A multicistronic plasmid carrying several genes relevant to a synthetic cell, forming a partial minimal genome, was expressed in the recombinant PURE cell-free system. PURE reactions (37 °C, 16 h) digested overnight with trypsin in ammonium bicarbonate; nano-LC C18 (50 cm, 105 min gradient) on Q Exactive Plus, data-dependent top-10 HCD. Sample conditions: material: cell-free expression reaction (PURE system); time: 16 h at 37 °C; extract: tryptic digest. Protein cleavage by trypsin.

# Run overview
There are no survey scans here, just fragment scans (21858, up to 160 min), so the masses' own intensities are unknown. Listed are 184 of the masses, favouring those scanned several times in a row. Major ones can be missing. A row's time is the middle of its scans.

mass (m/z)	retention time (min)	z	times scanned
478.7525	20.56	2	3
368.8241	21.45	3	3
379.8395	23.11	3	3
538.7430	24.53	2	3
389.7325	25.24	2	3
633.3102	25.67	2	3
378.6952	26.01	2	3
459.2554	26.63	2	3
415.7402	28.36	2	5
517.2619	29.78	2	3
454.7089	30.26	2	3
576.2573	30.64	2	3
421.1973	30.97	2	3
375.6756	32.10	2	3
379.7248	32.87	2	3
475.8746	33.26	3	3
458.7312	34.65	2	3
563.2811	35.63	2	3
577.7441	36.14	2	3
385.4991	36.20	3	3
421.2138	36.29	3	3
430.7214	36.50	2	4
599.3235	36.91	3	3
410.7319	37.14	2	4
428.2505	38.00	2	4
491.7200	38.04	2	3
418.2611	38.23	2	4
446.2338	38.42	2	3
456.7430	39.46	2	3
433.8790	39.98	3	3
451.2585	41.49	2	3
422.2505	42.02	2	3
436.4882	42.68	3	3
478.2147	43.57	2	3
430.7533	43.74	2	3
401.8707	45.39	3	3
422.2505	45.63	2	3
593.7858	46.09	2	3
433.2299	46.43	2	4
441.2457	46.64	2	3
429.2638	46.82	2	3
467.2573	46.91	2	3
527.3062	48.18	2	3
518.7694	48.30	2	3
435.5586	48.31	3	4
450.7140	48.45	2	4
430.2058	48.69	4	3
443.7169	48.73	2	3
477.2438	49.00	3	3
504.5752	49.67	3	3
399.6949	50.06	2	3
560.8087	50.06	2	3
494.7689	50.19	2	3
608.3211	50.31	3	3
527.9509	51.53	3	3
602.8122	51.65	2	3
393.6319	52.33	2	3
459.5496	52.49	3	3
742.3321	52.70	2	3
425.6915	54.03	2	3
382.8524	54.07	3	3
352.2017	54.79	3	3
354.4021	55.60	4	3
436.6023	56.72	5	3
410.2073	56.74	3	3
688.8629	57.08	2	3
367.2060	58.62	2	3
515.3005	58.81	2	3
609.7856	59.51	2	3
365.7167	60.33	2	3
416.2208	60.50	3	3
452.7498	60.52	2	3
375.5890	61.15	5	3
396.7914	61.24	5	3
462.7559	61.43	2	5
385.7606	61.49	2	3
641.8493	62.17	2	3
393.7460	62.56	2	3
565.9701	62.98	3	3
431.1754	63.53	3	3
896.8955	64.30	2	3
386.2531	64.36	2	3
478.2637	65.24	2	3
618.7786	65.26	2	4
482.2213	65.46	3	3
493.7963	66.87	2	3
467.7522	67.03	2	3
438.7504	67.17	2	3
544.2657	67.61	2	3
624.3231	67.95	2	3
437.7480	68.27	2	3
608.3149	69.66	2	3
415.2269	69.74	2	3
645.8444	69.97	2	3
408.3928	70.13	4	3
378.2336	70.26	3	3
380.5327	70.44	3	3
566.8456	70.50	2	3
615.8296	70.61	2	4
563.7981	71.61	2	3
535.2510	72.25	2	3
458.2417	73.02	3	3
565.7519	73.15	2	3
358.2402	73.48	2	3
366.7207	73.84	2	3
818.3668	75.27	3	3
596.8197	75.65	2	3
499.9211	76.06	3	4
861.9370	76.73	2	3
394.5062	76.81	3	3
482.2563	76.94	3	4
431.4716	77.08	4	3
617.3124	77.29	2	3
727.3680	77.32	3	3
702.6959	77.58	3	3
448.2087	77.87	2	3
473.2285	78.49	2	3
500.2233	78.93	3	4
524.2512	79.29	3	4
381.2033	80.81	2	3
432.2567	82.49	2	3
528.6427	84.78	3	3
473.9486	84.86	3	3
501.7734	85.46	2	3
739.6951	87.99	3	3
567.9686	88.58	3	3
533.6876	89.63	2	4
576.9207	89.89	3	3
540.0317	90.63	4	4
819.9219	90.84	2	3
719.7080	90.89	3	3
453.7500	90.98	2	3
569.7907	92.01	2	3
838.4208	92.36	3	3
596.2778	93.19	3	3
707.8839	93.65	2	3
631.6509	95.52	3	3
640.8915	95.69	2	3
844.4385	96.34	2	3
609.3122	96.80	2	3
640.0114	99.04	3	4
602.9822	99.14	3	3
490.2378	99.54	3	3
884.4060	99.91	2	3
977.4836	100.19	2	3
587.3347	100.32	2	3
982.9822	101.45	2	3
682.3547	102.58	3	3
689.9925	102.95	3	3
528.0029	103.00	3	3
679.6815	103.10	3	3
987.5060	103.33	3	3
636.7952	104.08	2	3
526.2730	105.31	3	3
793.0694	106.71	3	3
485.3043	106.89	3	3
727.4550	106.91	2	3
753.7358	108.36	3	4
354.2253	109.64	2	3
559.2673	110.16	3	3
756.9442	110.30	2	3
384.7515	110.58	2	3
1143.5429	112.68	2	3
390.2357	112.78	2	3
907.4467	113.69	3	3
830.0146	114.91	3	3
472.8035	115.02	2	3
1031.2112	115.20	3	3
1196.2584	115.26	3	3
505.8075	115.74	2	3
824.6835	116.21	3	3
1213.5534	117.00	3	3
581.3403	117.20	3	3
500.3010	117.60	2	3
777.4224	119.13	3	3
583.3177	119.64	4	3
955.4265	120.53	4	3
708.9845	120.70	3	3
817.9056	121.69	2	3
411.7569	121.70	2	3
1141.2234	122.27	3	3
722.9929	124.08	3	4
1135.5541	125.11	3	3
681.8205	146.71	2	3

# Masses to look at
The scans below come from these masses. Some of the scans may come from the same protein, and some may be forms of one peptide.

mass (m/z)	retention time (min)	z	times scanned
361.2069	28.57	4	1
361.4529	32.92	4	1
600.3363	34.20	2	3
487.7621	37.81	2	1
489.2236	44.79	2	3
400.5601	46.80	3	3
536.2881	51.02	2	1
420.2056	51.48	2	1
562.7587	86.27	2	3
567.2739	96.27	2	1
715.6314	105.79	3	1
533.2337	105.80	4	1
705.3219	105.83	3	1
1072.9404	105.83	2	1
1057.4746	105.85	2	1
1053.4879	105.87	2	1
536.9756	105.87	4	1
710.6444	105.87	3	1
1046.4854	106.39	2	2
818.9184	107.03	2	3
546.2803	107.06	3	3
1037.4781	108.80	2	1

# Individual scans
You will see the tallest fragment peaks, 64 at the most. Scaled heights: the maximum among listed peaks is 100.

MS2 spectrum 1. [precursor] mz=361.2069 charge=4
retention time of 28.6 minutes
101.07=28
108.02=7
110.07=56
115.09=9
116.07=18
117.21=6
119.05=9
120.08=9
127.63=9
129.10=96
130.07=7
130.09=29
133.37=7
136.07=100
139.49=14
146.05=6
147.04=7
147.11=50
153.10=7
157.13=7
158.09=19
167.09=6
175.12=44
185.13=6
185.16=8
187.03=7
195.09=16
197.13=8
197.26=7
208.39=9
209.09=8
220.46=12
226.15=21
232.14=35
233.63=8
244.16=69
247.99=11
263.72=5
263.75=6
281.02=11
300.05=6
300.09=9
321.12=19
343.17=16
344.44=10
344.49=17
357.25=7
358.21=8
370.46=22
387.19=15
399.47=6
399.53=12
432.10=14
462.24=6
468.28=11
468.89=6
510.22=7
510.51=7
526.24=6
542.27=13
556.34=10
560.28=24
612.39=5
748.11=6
Fragment matches: 147.11 [y1] | 244.16 [y2] | 357.25 [y3] | 556.34 [y5] | 387.19 [b6++] | 129.10 [y1-H2O] | 130.09 [y1-NH3] | 226.15 [y2-H2O] | 468.28 [y4-NH3] | 101.07 [imm. Q] | 110.07 [imm. H]
Likeliest peptide: NKHQQHLAQLPK [90%]

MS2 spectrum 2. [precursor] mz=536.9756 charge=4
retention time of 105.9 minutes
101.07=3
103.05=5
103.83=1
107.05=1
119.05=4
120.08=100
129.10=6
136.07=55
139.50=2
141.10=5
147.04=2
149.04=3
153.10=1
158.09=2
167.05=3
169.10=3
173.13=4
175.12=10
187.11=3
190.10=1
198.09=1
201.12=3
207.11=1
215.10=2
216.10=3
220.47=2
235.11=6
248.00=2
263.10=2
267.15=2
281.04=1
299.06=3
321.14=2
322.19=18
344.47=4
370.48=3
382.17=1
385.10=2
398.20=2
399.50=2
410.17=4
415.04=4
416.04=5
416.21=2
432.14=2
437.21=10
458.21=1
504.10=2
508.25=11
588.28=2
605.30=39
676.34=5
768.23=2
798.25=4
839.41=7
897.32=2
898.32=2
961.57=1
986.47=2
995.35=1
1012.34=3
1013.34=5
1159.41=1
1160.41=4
Fragment matches: 175.12 [y1] | 322.19 [y2] | 437.21 [y3] | 508.25 [y4] | 605.30 [y5] | 676.34 [y6] | 839.41 [y7] | 986.47 [y8] | 201.12 [b2] | 416.21 [b4] | 798.25 [b7] | 897.32 [b8] | 1012.34 [b9] | 1159.41 [b10] | 158.09 [y1-NH3] | 588.28 [y5-NH3] | 398.20 [b4-H2O] | 173.13 [a2] | 141.10 [internal AP-CO] | 169.10 [internal AP] | 187.11 [internal SV] | 198.09 [internal SQ-H2O] | 207.11 [internal YA-CO] | 215.10 [internal DV] | 216.10 [internal SQ] | 235.11 [internal YA] | 263.10 [internal DF] | 382.17 [internal FYA] | 410.17 [internal DFF] | 458.21 [internal FFY] | 101.07 [imm. Q] | 120.08 [imm. F] | 136.07 [imm. Y] | 898.32 [b8 13C]
Likeliest peptide: ISQSVDDVDFFYAPADFR with an iron(III) ion in place of three protons (+52.911 Da) (unlocalised) [90%]

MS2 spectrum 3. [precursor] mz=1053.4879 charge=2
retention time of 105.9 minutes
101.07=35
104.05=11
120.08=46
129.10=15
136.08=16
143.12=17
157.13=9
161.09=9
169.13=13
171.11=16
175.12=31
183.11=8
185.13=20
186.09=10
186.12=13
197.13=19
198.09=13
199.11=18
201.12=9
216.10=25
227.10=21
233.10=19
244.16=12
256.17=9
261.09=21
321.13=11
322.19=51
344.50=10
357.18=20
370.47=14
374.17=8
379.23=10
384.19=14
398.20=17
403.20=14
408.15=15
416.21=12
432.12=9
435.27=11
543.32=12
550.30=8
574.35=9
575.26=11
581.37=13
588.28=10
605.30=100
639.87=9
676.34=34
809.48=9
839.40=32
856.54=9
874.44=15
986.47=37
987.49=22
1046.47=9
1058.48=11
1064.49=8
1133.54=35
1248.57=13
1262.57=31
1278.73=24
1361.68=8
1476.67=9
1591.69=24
Fragment matches: no ion series assigned
Likeliest peptide: none found

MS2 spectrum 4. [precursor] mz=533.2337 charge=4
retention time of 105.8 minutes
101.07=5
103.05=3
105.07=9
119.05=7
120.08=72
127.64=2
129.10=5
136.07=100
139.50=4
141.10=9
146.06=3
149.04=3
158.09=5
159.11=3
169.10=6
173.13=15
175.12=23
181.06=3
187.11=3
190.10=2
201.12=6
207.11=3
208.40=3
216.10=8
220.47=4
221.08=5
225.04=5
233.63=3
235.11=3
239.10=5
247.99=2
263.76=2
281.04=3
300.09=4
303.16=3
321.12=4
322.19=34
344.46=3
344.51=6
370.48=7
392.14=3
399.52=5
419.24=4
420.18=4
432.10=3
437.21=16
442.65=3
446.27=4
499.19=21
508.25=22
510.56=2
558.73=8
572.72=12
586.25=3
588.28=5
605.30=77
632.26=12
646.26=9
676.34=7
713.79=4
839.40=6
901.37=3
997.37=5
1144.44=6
Relative to scan 2, this peptide measures about 14.97 Da lighter. Recurring here: that scan's b2, y1, y2, y3, y4, y5, y6 and y7. Moved by the same mass: that scan's b9 to 997.37, b10 to 1144.44.
Fragment matches: 175.12 [y1] | 322.19 [y2] | 437.21 [y3] | 508.25 [y4] | 605.30 [y5] | 303.16 [y5++] | 676.34 [y6] | 839.40 [y7] | 901.37 [y15++] | 201.12 [b2] | 997.37 [b9] | 1144.44 [b10] | 158.09 [y1-NH3] | 420.18 [y3-NH3] | 588.28 [y5-NH3] | 173.13 [a2] | 141.10 [internal AP-CO] | 159.11 [internal SV-CO] | 169.10 [internal AP] | 187.11 [internal SV] | 207.11 [internal YA-CO] | 216.10 [internal SQ] | 235.11 [internal YA] | 101.07 [imm. Q] | 120.08 [imm. F] | 136.07 [imm. Y]
Likeliest peptide: ISQSVDDVDFFYAPADFR, carrying a calcium ion in place of two protons (+37.947 Da) at an undetermined site [90%]

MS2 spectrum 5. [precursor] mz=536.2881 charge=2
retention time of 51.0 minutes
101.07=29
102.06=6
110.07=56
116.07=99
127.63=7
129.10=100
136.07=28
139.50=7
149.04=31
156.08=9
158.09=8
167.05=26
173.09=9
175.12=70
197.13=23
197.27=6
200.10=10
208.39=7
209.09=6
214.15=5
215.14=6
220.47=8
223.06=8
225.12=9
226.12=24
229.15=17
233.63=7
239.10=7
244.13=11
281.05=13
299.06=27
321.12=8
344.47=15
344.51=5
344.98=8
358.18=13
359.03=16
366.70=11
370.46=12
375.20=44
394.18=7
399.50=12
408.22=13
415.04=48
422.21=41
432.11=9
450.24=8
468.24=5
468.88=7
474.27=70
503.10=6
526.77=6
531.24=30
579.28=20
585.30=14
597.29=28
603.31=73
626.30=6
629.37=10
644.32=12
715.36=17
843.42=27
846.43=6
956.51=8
Fragment matches: 116.07 [y1] | 229.15 [y2] | 394.18 [b3] | 531.24 [b4] | 644.32 [b5] | 715.36 [b6] | 358.18 [b6++] | 843.42 [b7] | 422.21 [b7++] | 956.51 [b8] | 101.07 [imm. Q] | 110.07 [imm. H]
Likeliest peptide: HQQHLAQLP [98%]

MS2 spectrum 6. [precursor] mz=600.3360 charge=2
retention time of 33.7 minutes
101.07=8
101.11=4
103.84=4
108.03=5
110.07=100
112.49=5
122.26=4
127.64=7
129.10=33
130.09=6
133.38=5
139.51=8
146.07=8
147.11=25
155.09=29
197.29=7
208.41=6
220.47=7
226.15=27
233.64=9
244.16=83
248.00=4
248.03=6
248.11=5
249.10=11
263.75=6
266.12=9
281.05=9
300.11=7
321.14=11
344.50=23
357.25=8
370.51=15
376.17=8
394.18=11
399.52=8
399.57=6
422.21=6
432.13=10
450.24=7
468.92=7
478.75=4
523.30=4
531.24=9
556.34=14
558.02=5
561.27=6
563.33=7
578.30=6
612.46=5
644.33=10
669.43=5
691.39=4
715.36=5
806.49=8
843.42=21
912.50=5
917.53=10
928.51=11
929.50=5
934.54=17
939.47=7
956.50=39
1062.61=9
Relative to scan 5, the neutral mass is about 128.10 Da heavier. The peaks in common include that scan's b3, b4, b5, b6, b7, b7++ and b8. Shifted by that mass: that scan's y1 to 244.16 (y2 here), y2 to 357.25 (y3 here).
Fragment matches: 147.11 [y1] | 244.16 [y2] | 357.25 [y3] | 556.34 [y5] | 669.43 [y6] | 806.49 [y7] | 934.54 [y8] | 1062.61 [y9] | 266.12 [b2] | 394.18 [b3] | 531.24 [b4] | 644.33 [b5] | 715.36 [b6] | 843.42 [b7] | 422.21 [b7++] | 956.50 [b8] | 478.75 [b8++] | 129.10 [y1-H2O] | 130.09 [y1-NH3] | 226.15 [y2-H2O] | 917.53 [y8-NH3] | 523.30 [y9-NH3++] | 248.11 [b2-H2O] | 249.10 [b2-NH3] | 376.17 [b3-H2O] | 939.47 [b8-NH3] | 928.51 [a8] | 450.24 [internal QHLA] | 101.07 [imm. Q] | 101.11 [imm. K] | 110.07 [imm. H]
Likeliest peptide: HQQHLAQLPK [99%]

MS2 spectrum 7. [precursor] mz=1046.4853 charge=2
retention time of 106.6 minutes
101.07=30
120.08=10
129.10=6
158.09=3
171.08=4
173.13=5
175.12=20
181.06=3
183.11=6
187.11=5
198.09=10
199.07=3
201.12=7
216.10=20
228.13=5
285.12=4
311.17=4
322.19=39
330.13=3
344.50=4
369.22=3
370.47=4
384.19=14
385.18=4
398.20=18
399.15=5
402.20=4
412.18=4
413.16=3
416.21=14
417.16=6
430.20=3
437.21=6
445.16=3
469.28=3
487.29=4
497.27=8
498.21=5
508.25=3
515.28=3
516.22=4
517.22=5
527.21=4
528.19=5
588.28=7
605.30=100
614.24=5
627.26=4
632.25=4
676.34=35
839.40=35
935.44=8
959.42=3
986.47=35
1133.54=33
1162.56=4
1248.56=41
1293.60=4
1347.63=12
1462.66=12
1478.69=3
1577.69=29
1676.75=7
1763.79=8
Relative to scan 4, the neutral mass is about 37.95 Da lighter. The peaks in common include scan 4's b2, y1, y2, y3, y4, y5, y6 and y7. Moved by the same mass: scan 4's b9 to 959.42.
Fragment matches: 175.12 [y1] | 322.19 [y2] | 437.21 [y3] | 508.25 [y4] | 605.30 [y5] | 676.34 [y6] | 839.40 [y7] | 986.47 [y8] | 1133.54 [y9] | 1248.56 [y10] | 1347.63 [y11] | 1462.66 [y12] | 1577.69 [y13] | 1676.75 [y14] | 1763.79 [y15] | 201.12 [b2] | 416.21 [b4] | 515.28 [b5] | 959.42 [b9] | 158.09 [y1-NH3] | 588.28 [y5-NH3] | 183.11 [b2-H2O] | 311.17 [b3-H2O] | 398.20 [b4-H2O] | 497.27 [b5-H2O] | 173.13 [a2] | 487.29 [a5] | 187.11 [internal SV] | 198.09 [internal SQ-H2O] | 216.10 [internal SQ] | 330.13 [internal VDD] | 417.16 [internal SVDD] | 430.20 [internal QSVD] | 445.16 [internal DDVD] | 101.07 [imm. Q] | 120.08 [imm. F]
Likeliest peptide: ISQSVDDVDFFYAPADFR [99%]

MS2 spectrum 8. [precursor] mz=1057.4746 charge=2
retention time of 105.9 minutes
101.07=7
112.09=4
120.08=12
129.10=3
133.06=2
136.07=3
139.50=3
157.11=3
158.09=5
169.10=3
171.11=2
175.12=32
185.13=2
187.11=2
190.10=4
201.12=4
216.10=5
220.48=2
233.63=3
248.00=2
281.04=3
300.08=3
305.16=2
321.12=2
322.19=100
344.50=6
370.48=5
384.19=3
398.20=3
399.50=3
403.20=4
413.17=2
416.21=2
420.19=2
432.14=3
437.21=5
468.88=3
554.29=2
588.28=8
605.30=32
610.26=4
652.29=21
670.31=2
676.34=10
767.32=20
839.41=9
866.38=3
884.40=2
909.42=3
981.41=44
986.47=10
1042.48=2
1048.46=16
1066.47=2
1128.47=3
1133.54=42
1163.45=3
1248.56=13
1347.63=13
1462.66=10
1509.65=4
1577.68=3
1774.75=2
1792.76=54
Compared with scan 7, the neutral mass is about 21.98 Da heavier. Recurring here: scan 7's y5, y6, y7, y8, y9, y10, y11 and y12. Moved by the same mass: scan 7's b9 to 981.41.
Fragment matches: 175.12 [y1] | 322.19 [y2] | 437.21 [y3] | 605.30 [y5] | 676.34 [y6] | 839.41 [y7] | 986.47 [y8] | 1133.54 [y9] | 1248.56 [y10] | 1347.63 [y11] | 1462.66 [y12] | 201.12 [b2] | 416.21 [b4] | 652.29 [b6] | 767.32 [b7] | 866.38 [b8] | 981.41 [b9] | 1128.47 [b10] | 1509.65 [b13] | 1792.76 [b16] | 157.11 [y1-H2O] | 158.09 [y1-NH3] | 305.16 [y2-NH3] | 420.19 [y3-NH3] | 588.28 [y5-NH3] | 398.20 [b4-H2O] | 1774.75 [b16-H2O] | 1048.46 [prec-H2O++] | 169.10 [internal AP] | 187.11 [internal SV] | 216.10 [internal SQ] | 101.07 [imm. Q] | 112.09 [imm. R-NH3] | 120.08 [imm. F] | 136.07 [imm. Y]
Likeliest peptide: ISQSVDDVDFFYAPADFR with a sodium ion in place of a proton (+21.982 Da); the site is not settled [90%]

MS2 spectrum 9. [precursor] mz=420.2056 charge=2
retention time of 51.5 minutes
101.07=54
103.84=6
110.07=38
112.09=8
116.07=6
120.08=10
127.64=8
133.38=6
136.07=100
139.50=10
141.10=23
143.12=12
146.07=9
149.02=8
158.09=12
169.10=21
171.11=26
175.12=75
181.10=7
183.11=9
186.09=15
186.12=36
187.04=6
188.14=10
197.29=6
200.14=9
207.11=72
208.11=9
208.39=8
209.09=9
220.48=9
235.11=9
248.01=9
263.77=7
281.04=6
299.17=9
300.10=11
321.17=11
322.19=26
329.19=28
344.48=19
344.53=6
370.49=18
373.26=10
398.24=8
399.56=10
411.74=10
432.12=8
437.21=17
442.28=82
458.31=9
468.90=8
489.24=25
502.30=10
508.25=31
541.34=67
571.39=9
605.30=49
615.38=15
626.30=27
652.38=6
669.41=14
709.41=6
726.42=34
Compared with scan 7, the neutral mass is about 1252.56 Da lighter. The peaks in common include scan 7's y1, y2, y3, y4 and y5.
Fragment matches: 175.12 [y1] | 322.19 [y2] | 437.21 [y3] | 508.25 [y4] | 605.30 [y5] | 235.11 [b2] | 158.09 [y1-NH3] | 207.11 [a2] | 112.09 [imm. R-NH3] | 120.08 [imm. F] | 136.07 [imm. Y]
Likeliest peptide: YAPADFR [98%]

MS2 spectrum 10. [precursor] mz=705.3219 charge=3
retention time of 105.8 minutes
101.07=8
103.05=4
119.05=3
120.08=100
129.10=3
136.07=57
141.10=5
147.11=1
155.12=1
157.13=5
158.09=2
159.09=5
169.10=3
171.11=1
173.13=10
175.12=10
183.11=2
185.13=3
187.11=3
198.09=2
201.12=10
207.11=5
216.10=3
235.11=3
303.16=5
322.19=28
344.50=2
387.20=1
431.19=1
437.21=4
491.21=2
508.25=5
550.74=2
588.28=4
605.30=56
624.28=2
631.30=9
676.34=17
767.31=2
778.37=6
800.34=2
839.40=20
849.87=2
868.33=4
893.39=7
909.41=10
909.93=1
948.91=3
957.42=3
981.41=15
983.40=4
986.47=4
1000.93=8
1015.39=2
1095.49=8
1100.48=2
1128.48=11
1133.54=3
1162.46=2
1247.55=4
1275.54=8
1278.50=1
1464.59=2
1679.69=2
The same neutral mass as scan 8, in a different charge state and at about the same time. A modification may sit on another residue here, which would move the fragments between the two sites. Shared peaks include that scan's y1, y2, y3, y5, y6, y7, y8 and y9.
Fragment matches: 175.12 [y1] | 322.19 [y2] | 437.21 [y3] | 508.25 [y4] | 605.30 [y5] | 303.16 [y5++] | 676.34 [y6] | 839.40 [y7] | 986.47 [y8] | 1133.54 [y9] | 800.34 [y13++] | 849.87 [y14++] | 893.39 [y15++] | 957.42 [y16++] | 1000.93 [y17++] | 201.12 [b2] | 767.31 [b7] | 981.41 [b9] | 1128.48 [b10] | 1275.54 [b11] | 158.09 [y1-NH3] | 588.28 [y5-NH3] | 948.91 [y16-NH3++] | 183.11 [b2-H2O] | 173.13 [a2] | 1100.48 [a10] | 1247.55 [a11] | 141.10 [internal AP-CO] | 169.10 [internal AP] | 187.11 [internal SV] | 198.09 [internal SQ-H2O] | 207.11 [internal YA-CO] | 216.10 [internal SQ] | 235.11 [internal YA] | 431.19 [internal PADF] | 101.07 [imm. Q] | 120.08 [imm. F] | 136.07 [imm. Y]
Likeliest peptide: ISQSVDDVDFFYAPADFR with a sodium ion in place of a proton (+21.982 Da) (unlocalised) [90%]

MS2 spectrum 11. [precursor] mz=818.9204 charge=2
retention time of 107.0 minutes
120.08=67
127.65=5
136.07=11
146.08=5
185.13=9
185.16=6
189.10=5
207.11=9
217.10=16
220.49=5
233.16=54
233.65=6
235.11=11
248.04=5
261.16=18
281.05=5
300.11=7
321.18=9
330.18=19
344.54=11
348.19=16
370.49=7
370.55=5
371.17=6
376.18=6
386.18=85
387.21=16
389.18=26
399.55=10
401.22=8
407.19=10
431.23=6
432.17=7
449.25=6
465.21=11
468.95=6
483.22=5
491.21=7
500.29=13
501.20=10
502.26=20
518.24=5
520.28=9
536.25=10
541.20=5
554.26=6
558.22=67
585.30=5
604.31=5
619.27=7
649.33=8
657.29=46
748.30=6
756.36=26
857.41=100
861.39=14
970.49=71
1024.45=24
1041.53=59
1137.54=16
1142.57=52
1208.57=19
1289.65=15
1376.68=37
Fragment matches: 261.16 [y3] | 376.18 [y4] | 491.21 [y5] | 619.27 [y6] | 748.30 [y7] | 861.39 [y8] | 1024.45 [y9] | 1137.54 [y10] | 1208.57 [y11] | 217.10 [b2] | 330.18 [b3] | 500.29 [b5] | 1376.68 [b12] | 189.10 [a2] | 136.07 [imm. Y]
Likeliest peptide: ICIVALYLEQDDGGK [99%]

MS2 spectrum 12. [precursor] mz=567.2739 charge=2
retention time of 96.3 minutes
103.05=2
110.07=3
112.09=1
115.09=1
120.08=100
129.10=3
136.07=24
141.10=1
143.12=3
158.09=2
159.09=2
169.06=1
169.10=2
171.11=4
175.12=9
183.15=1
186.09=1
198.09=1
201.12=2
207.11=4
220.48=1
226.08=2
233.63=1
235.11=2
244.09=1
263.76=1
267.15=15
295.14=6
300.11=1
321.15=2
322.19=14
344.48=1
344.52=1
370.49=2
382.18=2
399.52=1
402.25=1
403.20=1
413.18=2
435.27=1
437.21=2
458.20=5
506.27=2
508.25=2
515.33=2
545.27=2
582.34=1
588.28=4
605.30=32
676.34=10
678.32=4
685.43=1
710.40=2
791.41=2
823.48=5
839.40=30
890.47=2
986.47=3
Compared with scan 9, this peptide measures about 294.14 Da heavier. The peaks in common include scan 9's y1, y2, y3, y4 and y5.
Fragment matches: 175.12 [y1] | 322.19 [y2] | 437.21 [y3] | 508.25 [y4] | 605.30 [y5] | 676.34 [y6] | 839.40 [y7] | 986.47 [y8] | 295.14 [b2] | 458.20 [b3] | 158.09 [y1-NH3] | 588.28 [y5-NH3] | 267.15 [a2] | 141.10 [internal AP-CO] | 169.10 [internal AP] | 207.11 [internal YA-CO] | 235.11 [internal YA] | 382.18 [internal FYA] | 403.20 [internal YAPA] | 112.09 [imm. R-NH3] | 120.08 [imm. F] | 136.07 [imm. Y]
Likeliest peptide: FFYAPADFR [99%]

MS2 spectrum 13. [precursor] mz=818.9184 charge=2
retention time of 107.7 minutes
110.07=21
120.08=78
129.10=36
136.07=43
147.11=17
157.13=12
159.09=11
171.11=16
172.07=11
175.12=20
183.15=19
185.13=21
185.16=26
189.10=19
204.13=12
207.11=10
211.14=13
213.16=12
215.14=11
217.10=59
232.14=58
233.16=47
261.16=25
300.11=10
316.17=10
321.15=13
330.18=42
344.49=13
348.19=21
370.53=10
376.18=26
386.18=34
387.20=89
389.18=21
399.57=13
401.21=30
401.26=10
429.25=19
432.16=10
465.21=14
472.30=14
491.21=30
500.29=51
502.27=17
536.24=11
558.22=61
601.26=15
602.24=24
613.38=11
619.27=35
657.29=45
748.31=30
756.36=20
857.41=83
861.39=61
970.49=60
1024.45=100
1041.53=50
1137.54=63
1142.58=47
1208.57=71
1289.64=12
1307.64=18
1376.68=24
Same precursor as scan 11. Shared peaks include that scan's y4, y5, y6, y7, y8, y9, y10 and y11.
Fragment matches: 147.11 [y1] | 204.13 [y2] | 261.16 [y3] | 376.18 [y4] | 491.21 [y5] | 619.27 [y6] | 748.31 [y7] | 861.39 [y8] | 1024.45 [y9] | 1137.54 [y10] | 1208.57 [y11] | 1307.64 [y12] | 217.10 [b2] | 330.18 [b3] | 429.25 [b4] | 500.29 [b5] | 613.38 [b6] | 1376.68 [b12] | 129.10 [y1-H2O] | 601.26 [y6-H2O] | 602.24 [y6-NH3] | 1289.64 [y12-H2O] | 189.10 [a2] | 401.26 [a4] | 472.30 [a5] | 157.13 [internal AL-CO] | 171.11 [internal VA] | 185.13 [internal AL] | 185.16 [internal IV-CO] | 213.16 [internal IV] | 316.17 [internal CIV] | 348.19 [internal ALY] | 387.20 [internal CIVA] | 136.07 [imm. Y]
Likeliest peptide: ICIVALYLEQDDGGK [99%]

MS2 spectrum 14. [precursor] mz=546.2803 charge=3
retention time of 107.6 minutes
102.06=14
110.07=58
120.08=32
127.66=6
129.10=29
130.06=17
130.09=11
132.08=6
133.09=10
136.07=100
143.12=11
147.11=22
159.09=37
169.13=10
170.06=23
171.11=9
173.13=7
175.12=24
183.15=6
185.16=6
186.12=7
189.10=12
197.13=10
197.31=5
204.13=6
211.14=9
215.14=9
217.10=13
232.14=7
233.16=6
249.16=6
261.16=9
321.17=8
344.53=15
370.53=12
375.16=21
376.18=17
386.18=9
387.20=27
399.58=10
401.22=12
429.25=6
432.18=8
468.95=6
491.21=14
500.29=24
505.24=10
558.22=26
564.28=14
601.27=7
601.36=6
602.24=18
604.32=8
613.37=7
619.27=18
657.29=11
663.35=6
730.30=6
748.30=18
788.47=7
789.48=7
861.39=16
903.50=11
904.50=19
Same neutral mass as scan 13, at another charge and at about the same time. Shared peaks include scan 13's y1, y2, y3, y4, y5, y6, y7 and y8.
Fragment matches: 147.11 [y1] | 204.13 [y2] | 261.16 [y3] | 376.18 [y4] | 491.21 [y5] | 619.27 [y6] | 748.30 [y7] | 861.39 [y8] | 217.10 [b2] | 429.25 [b4] | 500.29 [b5] | 613.37 [b6] | 129.10 [y1-H2O] | 130.09 [y1-NH3] | 186.12 [y2-H2O] | 602.24 [y6-NH3] | 730.30 [y7-H2O] | 189.10 [a2] | 387.20 [internal CIVA] | 102.06 [imm. E] | 136.07 [imm. Y]
Likeliest peptide: ICIVALYLEQDDGGK [99%]

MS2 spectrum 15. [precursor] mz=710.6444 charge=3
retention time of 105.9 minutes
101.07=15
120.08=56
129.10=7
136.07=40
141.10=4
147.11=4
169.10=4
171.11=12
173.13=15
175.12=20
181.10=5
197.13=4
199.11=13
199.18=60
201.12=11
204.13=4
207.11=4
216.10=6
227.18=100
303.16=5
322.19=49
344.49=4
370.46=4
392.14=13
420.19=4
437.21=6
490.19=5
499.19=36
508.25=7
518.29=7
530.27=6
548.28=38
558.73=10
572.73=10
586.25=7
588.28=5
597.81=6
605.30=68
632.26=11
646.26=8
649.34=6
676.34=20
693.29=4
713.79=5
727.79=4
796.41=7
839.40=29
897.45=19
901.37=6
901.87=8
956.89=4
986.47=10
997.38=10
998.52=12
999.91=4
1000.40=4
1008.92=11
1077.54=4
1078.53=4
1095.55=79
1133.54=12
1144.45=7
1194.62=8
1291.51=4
The same neutral mass as scan 4, in a different charge state and at about the same time. A modification may sit on another residue here, which would move the fragments between the two sites. Recurring here: that scan's y2, y3, y4, y5, y5++, y6, y7 and y15++.
Fragment matches: 175.12 [y1] | 322.19 [y2] | 437.21 [y3] | 508.25 [y4] | 605.30 [y5] | 303.16 [y5++] | 676.34 [y6] | 839.40 [y7] | 986.47 [y8] | 1133.54 [y9] | 901.37 [y15++] | 1008.92 [y17++] | 201.12 [b2] | 997.38 [b9] | 1144.45 [b10] | 1291.51 [b11] | 420.19 [y3-NH3] | 588.28 [y5-NH3] | 956.89 [y16-NH3++] | 999.91 [y17-H2O++] | 1000.40 [y17-NH3++] | 173.13 [a2] | 141.10 [internal AP-CO] | 169.10 [internal AP] | 216.10 [internal SQ] | 101.07 [imm. Q] | 120.08 [imm. F] | 136.07 [imm. Y] | 901.87 [y15++ 13C]
Likeliest peptide: ISQSVDDVDFFYAPADFR, carrying a calcium ion in place of two protons (+37.947 Da) at an undetermined site [90%]

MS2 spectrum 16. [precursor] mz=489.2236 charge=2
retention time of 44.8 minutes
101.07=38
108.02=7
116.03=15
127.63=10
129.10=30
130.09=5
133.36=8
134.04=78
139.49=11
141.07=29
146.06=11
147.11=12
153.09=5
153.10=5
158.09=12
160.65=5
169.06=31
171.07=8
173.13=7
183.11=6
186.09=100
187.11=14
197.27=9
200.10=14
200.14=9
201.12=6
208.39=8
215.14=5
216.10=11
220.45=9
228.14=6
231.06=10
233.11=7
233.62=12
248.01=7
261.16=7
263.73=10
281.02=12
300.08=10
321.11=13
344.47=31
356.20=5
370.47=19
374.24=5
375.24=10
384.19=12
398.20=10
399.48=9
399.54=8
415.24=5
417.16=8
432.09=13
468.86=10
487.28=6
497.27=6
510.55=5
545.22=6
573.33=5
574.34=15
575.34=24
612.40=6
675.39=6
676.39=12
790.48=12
Relative to scan 7, this peptide measures about 1114.52 Da lighter. The peaks in common include that scan's b2. Moved by the same mass: that scan's y10 to 134.04 (y1 here), y11 to 233.11 (y2 here).
Fragment matches: 134.04 [y1] | 233.11 [y2] | 201.12 [b2] | 116.03 [y1-H2O] | 183.11 [b2-H2O] | 398.20 [b4-H2O] | 497.27 [b5-H2O] | 173.13 [a2] | 101.07 [imm. Q]
Likeliest peptide: ISQSVDDVD [55%]; another sequence or form [45%]

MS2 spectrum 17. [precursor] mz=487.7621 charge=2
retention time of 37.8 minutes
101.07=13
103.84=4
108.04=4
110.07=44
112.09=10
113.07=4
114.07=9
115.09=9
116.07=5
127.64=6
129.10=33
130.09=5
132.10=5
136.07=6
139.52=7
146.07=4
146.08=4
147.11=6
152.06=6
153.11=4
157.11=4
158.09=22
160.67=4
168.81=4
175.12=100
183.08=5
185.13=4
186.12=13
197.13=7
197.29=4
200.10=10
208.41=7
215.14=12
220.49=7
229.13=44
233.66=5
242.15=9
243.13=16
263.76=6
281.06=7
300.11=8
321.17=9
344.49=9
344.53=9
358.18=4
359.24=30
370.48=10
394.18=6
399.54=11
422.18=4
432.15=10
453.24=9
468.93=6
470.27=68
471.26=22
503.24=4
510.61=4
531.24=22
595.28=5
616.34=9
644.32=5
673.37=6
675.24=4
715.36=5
Compared with scan 5, this peptide measures about 97.05 Da lighter. The peaks in common include scan 5's b3, b4, b5, b6 and b6++. Shifted by that mass: scan 5's y2 to 132.10 (y1 here).
Fragment matches: 132.10 [y1] | 394.18 [b3] | 531.24 [b4] | 644.32 [b5] | 715.36 [b6] | 358.18 [b6++] | 242.15 [y2-H2O] | 243.13 [y2-NH3] | 503.24 [a4] | 101.07 [imm. Q] | 110.07 [imm. H]
Likeliest peptide: HQQHLAQL [60%]; another sequence or form [40%]

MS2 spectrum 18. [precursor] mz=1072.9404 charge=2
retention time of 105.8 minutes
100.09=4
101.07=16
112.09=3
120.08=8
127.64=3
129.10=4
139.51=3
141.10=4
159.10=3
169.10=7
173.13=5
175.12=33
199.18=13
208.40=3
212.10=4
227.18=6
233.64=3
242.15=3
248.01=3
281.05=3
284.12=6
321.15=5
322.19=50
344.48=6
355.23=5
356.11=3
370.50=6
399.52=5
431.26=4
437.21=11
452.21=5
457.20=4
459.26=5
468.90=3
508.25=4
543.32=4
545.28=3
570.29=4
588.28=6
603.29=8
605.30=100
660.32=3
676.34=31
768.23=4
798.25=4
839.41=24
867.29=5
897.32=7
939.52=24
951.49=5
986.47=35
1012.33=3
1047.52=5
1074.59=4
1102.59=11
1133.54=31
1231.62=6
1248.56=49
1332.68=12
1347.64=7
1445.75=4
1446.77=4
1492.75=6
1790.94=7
The same neutral mass as scan 2, in a different charge state and at about the same time. Shared peaks include scan 2's y1, y2, y3, y4, y5, y6, y7 and y8.
Fragment matches: 175.12 [y1] | 322.19 [y2] | 437.21 [y3] | 508.25 [y4] | 605.30 [y5] | 676.34 [y6] | 839.41 [y7] | 986.47 [y8] | 1133.54 [y9] | 1248.56 [y10] | 1347.64 [y11] | 798.25 [b7] | 897.32 [b8] | 588.28 [y5-NH3] | 173.13 [a2] | 141.10 [internal AP-CO] | 169.10 [internal AP] | 284.12 [internal PAD] | 101.07 [imm. Q] | 112.09 [imm. R-NH3] | 120.08 [imm. F]
Likeliest peptide: ISQSVDDVDFFYAPADFR, carrying an iron(III) ion in place of three protons (+52.911 Da) at an undetermined site [90%]

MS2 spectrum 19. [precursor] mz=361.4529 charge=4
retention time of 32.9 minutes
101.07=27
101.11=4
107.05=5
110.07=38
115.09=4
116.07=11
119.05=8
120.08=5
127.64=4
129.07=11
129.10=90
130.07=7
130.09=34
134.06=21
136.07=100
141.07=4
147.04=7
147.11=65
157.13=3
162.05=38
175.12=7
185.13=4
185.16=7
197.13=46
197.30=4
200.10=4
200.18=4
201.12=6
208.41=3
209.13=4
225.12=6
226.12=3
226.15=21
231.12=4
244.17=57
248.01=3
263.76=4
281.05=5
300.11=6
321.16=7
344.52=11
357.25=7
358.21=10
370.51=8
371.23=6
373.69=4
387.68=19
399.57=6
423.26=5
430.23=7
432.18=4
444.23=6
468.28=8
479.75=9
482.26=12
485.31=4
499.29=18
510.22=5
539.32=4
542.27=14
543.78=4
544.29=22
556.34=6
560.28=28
Against scan 1, the neutral mass is about 0.98 Da heavier. The peaks in common include scan 1's y1, y2, y3 and y5. Shifted by that mass, divided by the ion's charge: scan 1's b6++ to 387.68.
Fragment matches: 147.11 [y1] | 244.17 [y2] | 357.25 [y3] | 485.31 [y4] | 556.34 [y5] | 387.68 [b6++] | 444.23 [b7++] | 479.75 [b8++] | 543.78 [b9++] | 129.10 [y1-H2O] | 130.09 [y1-NH3] | 226.15 [y2-H2O] | 468.28 [y4-NH3] | 539.32 [y5-NH3] | 226.12 [b2-H2O] | 101.07 [imm. Q] | 101.11 [imm. K] | 110.07 [imm. H]
Likeliest peptide: N[+0.9840]KHQQHLAQLPK [65%]; NKHQQ[+0.9840]HLAQLPK [15%]; NKHQ[+0.9840]QHLAQLPK [10%]
Localization is not certain.

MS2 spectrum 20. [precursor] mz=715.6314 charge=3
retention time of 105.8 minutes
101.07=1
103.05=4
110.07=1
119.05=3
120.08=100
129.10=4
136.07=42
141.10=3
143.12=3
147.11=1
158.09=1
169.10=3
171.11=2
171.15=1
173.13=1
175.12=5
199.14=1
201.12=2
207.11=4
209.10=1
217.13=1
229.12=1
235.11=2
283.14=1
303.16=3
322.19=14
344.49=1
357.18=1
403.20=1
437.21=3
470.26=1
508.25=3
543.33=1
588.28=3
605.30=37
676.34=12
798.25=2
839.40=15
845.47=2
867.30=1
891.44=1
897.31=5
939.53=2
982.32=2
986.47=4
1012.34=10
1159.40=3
Same neutral mass as scan 2, in a different charge state and at about the same time. Recurring here: scan 2's y1, y2, y3, y4, y5, y6, y7 and y8.
Fragment matches: 175.12 [y1] | 322.19 [y2] | 437.21 [y3] | 508.25 [y4] | 605.30 [y5] | 303.16 [y5++] | 676.34 [y6] | 839.40 [y7] | 986.47 [y8] | 201.12 [b2] | 798.25 [b7] | 897.31 [b8] | 1012.34 [b9] | 1159.40 [b10] | 158.09 [y1-NH3] | 588.28 [y5-NH3] | 173.13 [a2] | 141.10 [internal AP-CO] | 169.10 [internal AP] | 207.11 [internal YA-CO] | 235.11 [internal YA] | 403.20 [internal YAPA] | 101.07 [imm. Q] | 120.08 [imm. F] | 136.07 [imm. Y]
Likeliest peptide: ISQSVDDVDFFYAPADFR + an iron(III) ion in place of three protons (+52.911 Da) (site open) [90%]

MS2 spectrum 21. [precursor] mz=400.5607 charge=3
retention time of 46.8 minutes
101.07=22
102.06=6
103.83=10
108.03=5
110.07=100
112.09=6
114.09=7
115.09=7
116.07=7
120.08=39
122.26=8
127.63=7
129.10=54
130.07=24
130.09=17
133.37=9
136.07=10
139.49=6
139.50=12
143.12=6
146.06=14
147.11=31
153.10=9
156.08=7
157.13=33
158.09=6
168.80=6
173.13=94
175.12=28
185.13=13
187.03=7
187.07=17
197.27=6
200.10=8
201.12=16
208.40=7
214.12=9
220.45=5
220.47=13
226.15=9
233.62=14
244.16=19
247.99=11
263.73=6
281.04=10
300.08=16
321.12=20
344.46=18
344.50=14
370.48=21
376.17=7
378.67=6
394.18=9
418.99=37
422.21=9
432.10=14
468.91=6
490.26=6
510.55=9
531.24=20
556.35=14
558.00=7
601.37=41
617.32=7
Same neutral mass as scan 6, at another charge, but 13 min later. The peaks in common include scan 6's b3, b4, b7++, y1, y2 and y5.
Fragment matches: 147.11 [y1] | 244.16 [y2] | 556.35 [y5] | 394.18 [b3] | 531.24 [b4] | 422.21 [b7++] | 129.10 [y1-H2O] | 130.09 [y1-NH3] | 226.15 [y2-H2O] | 376.17 [b3-H2O] | 101.07 [imm. Q] | 110.07 [imm. H]
Likeliest peptide: HQQHLAQLPK [99%]

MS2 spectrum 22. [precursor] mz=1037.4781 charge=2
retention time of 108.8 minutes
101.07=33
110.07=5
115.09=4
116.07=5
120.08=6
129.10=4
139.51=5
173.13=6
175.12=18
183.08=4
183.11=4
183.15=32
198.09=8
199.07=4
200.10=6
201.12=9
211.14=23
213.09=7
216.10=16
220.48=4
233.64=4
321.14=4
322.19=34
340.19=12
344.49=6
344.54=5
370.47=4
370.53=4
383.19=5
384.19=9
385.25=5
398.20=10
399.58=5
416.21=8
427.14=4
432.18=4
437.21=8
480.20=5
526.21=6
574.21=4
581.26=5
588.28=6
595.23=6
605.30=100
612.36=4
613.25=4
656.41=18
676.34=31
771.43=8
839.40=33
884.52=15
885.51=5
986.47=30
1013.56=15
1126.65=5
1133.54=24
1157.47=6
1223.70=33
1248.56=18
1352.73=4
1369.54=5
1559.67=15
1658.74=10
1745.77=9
Fragment matches: 175.12 [y1] | 322.19 [y2] | 437.21 [y3] | 605.30 [y5] | 676.34 [y6] | 839.40 [y7] | 986.47 [y8] | 1133.54 [y9] | 1248.56 [y10] | 1559.67 [y13] | 1658.74 [y14] | 1745.77 [y15] | 201.12 [b2] | 416.21 [b4] | 588.28 [y5-NH3] | 183.11 [b2-H2O] | 398.20 [b4-H2O] | 173.13 [a2] | 198.09 [internal SQ-H2O] | 216.10 [internal SQ] | 427.14 [internal D[-18.0106]DVD] | 101.07 [imm. Q] | 120.08 [imm. F]
Likeliest peptide: ISQSVD[-18.0106]DVDFFYAPADFR [45%]; ISQSVDD[-18.0106]VDFFYAPADFR [45%]
Localization is not certain.

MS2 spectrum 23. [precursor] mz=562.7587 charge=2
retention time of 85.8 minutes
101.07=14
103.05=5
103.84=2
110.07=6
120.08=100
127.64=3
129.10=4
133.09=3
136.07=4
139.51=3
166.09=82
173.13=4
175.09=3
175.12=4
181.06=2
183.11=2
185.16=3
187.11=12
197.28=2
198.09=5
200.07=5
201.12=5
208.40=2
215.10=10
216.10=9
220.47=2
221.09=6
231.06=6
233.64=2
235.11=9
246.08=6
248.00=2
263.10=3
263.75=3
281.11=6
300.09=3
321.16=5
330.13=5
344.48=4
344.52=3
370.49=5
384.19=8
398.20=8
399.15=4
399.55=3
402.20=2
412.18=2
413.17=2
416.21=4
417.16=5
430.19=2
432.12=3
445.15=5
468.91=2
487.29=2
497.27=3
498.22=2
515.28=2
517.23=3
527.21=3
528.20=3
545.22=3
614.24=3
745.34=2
Compared with scan 7, the neutral mass is about 967.45 Da lighter. Shared peaks include that scan's b2, b4 and b5. Moved by the same mass: that scan's y9 to 166.09 (y1 here), y10 to 281.11 (y2 here).
Fragment matches: 166.09 [y1] | 281.11 [y2] | 201.12 [b2] | 416.21 [b4] | 515.28 [b5] | 745.34 [b7] | 263.10 [y2-H2O] | 183.11 [b2-H2O] | 398.20 [b4-H2O] | 497.27 [b5-H2O] | 173.13 [a2] | 487.29 [a5] | 187.11 [internal SV] | 198.09 [internal SQ-H2O] | 215.10 [internal VD] | 216.10 [internal SQ] | 231.06 [internal DD] | 330.13 [internal VDD] | 402.20 [internal SQSV] | 417.16 [internal SVDD] | 430.19 [internal QSVD] | 445.15 [internal DDVD] | 101.07 [imm. Q] | 120.08 [imm. F]
Likeliest peptide: ISQSVDDVDF [99%]

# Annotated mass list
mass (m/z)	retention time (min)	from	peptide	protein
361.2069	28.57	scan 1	NKHQQHLAQLPK	pssA
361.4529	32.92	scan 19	N[+0.9840]KHQQHLAQLPK (site uncertain)	pssA
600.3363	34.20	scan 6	HQQHLAQLPK	pssA
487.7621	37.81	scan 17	HQQHLAQL (uncertain)	pssA, if the peptide is right
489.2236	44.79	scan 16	ISQSVDDVD (uncertain)	pssA, if the peptide is right
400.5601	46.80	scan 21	HQQHLAQLPK	pssA
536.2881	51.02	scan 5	HQQHLAQLP	pssA
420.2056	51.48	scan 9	YAPADFR	pssA
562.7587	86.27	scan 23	ISQSVDDVDF	pssA
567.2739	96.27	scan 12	FFYAPADFR	pssA
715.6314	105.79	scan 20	ISQSVDDVDFFYAPADFR + an iron(III) ion in place of three protons (+52.911 Da) (site open)	pssA
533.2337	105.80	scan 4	ISQSVDDVDFFYAPADFR, carrying a calcium ion in place of two protons (+37.947 Da) at an undetermined site	pssA
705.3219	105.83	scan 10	ISQSVDDVDFFYAPADFR plus a sodium ion in place of a proton (+21.982 Da), site not determined	pssA
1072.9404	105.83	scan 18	ISQSVDDVDFFYAPADFR and an iron(III) ion in place of three protons (+52.911 Da), position not fixed by the fragments	pssA
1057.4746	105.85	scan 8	ISQSVDDVDFFYAPADFR plus a sodium ion in place of a proton (+21.982 Da), site not determined	pssA
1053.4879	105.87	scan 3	unassigned	-
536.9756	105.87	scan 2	ISQSVDDVDFFYAPADFR, carrying an iron(III) ion in place of three protons (+52.911 Da) at an undetermined site	pssA
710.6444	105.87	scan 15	ISQSVDDVDFFYAPADFR and a calcium ion in place of two protons (+37.947 Da), position not fixed by the fragments	pssA
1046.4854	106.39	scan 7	ISQSVDDVDFFYAPADFR	pssA
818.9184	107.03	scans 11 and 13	ICIVALYLEQDDGGK	pssA
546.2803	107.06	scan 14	ICIVALYLEQDDGGK	pssA
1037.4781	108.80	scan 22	ISQSVD[-18.0106]DVDFFYAPADFR (site uncertain)	pssA

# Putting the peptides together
- Scans 1, 2, 4, 5, 6, 7, 8, 9, 10, 11, 12, 13, 14, 15, 18, 19, 20, 21, 22 and 23: 8 peptides of CDP-diacylglycerol--serine O-phosphatidyltransferase PssA (pssA, P23830, Escherichia coli). These scans cover residues 8-37 and 51-65 of its 451 residues. Scans 16 and 17 may belong here too.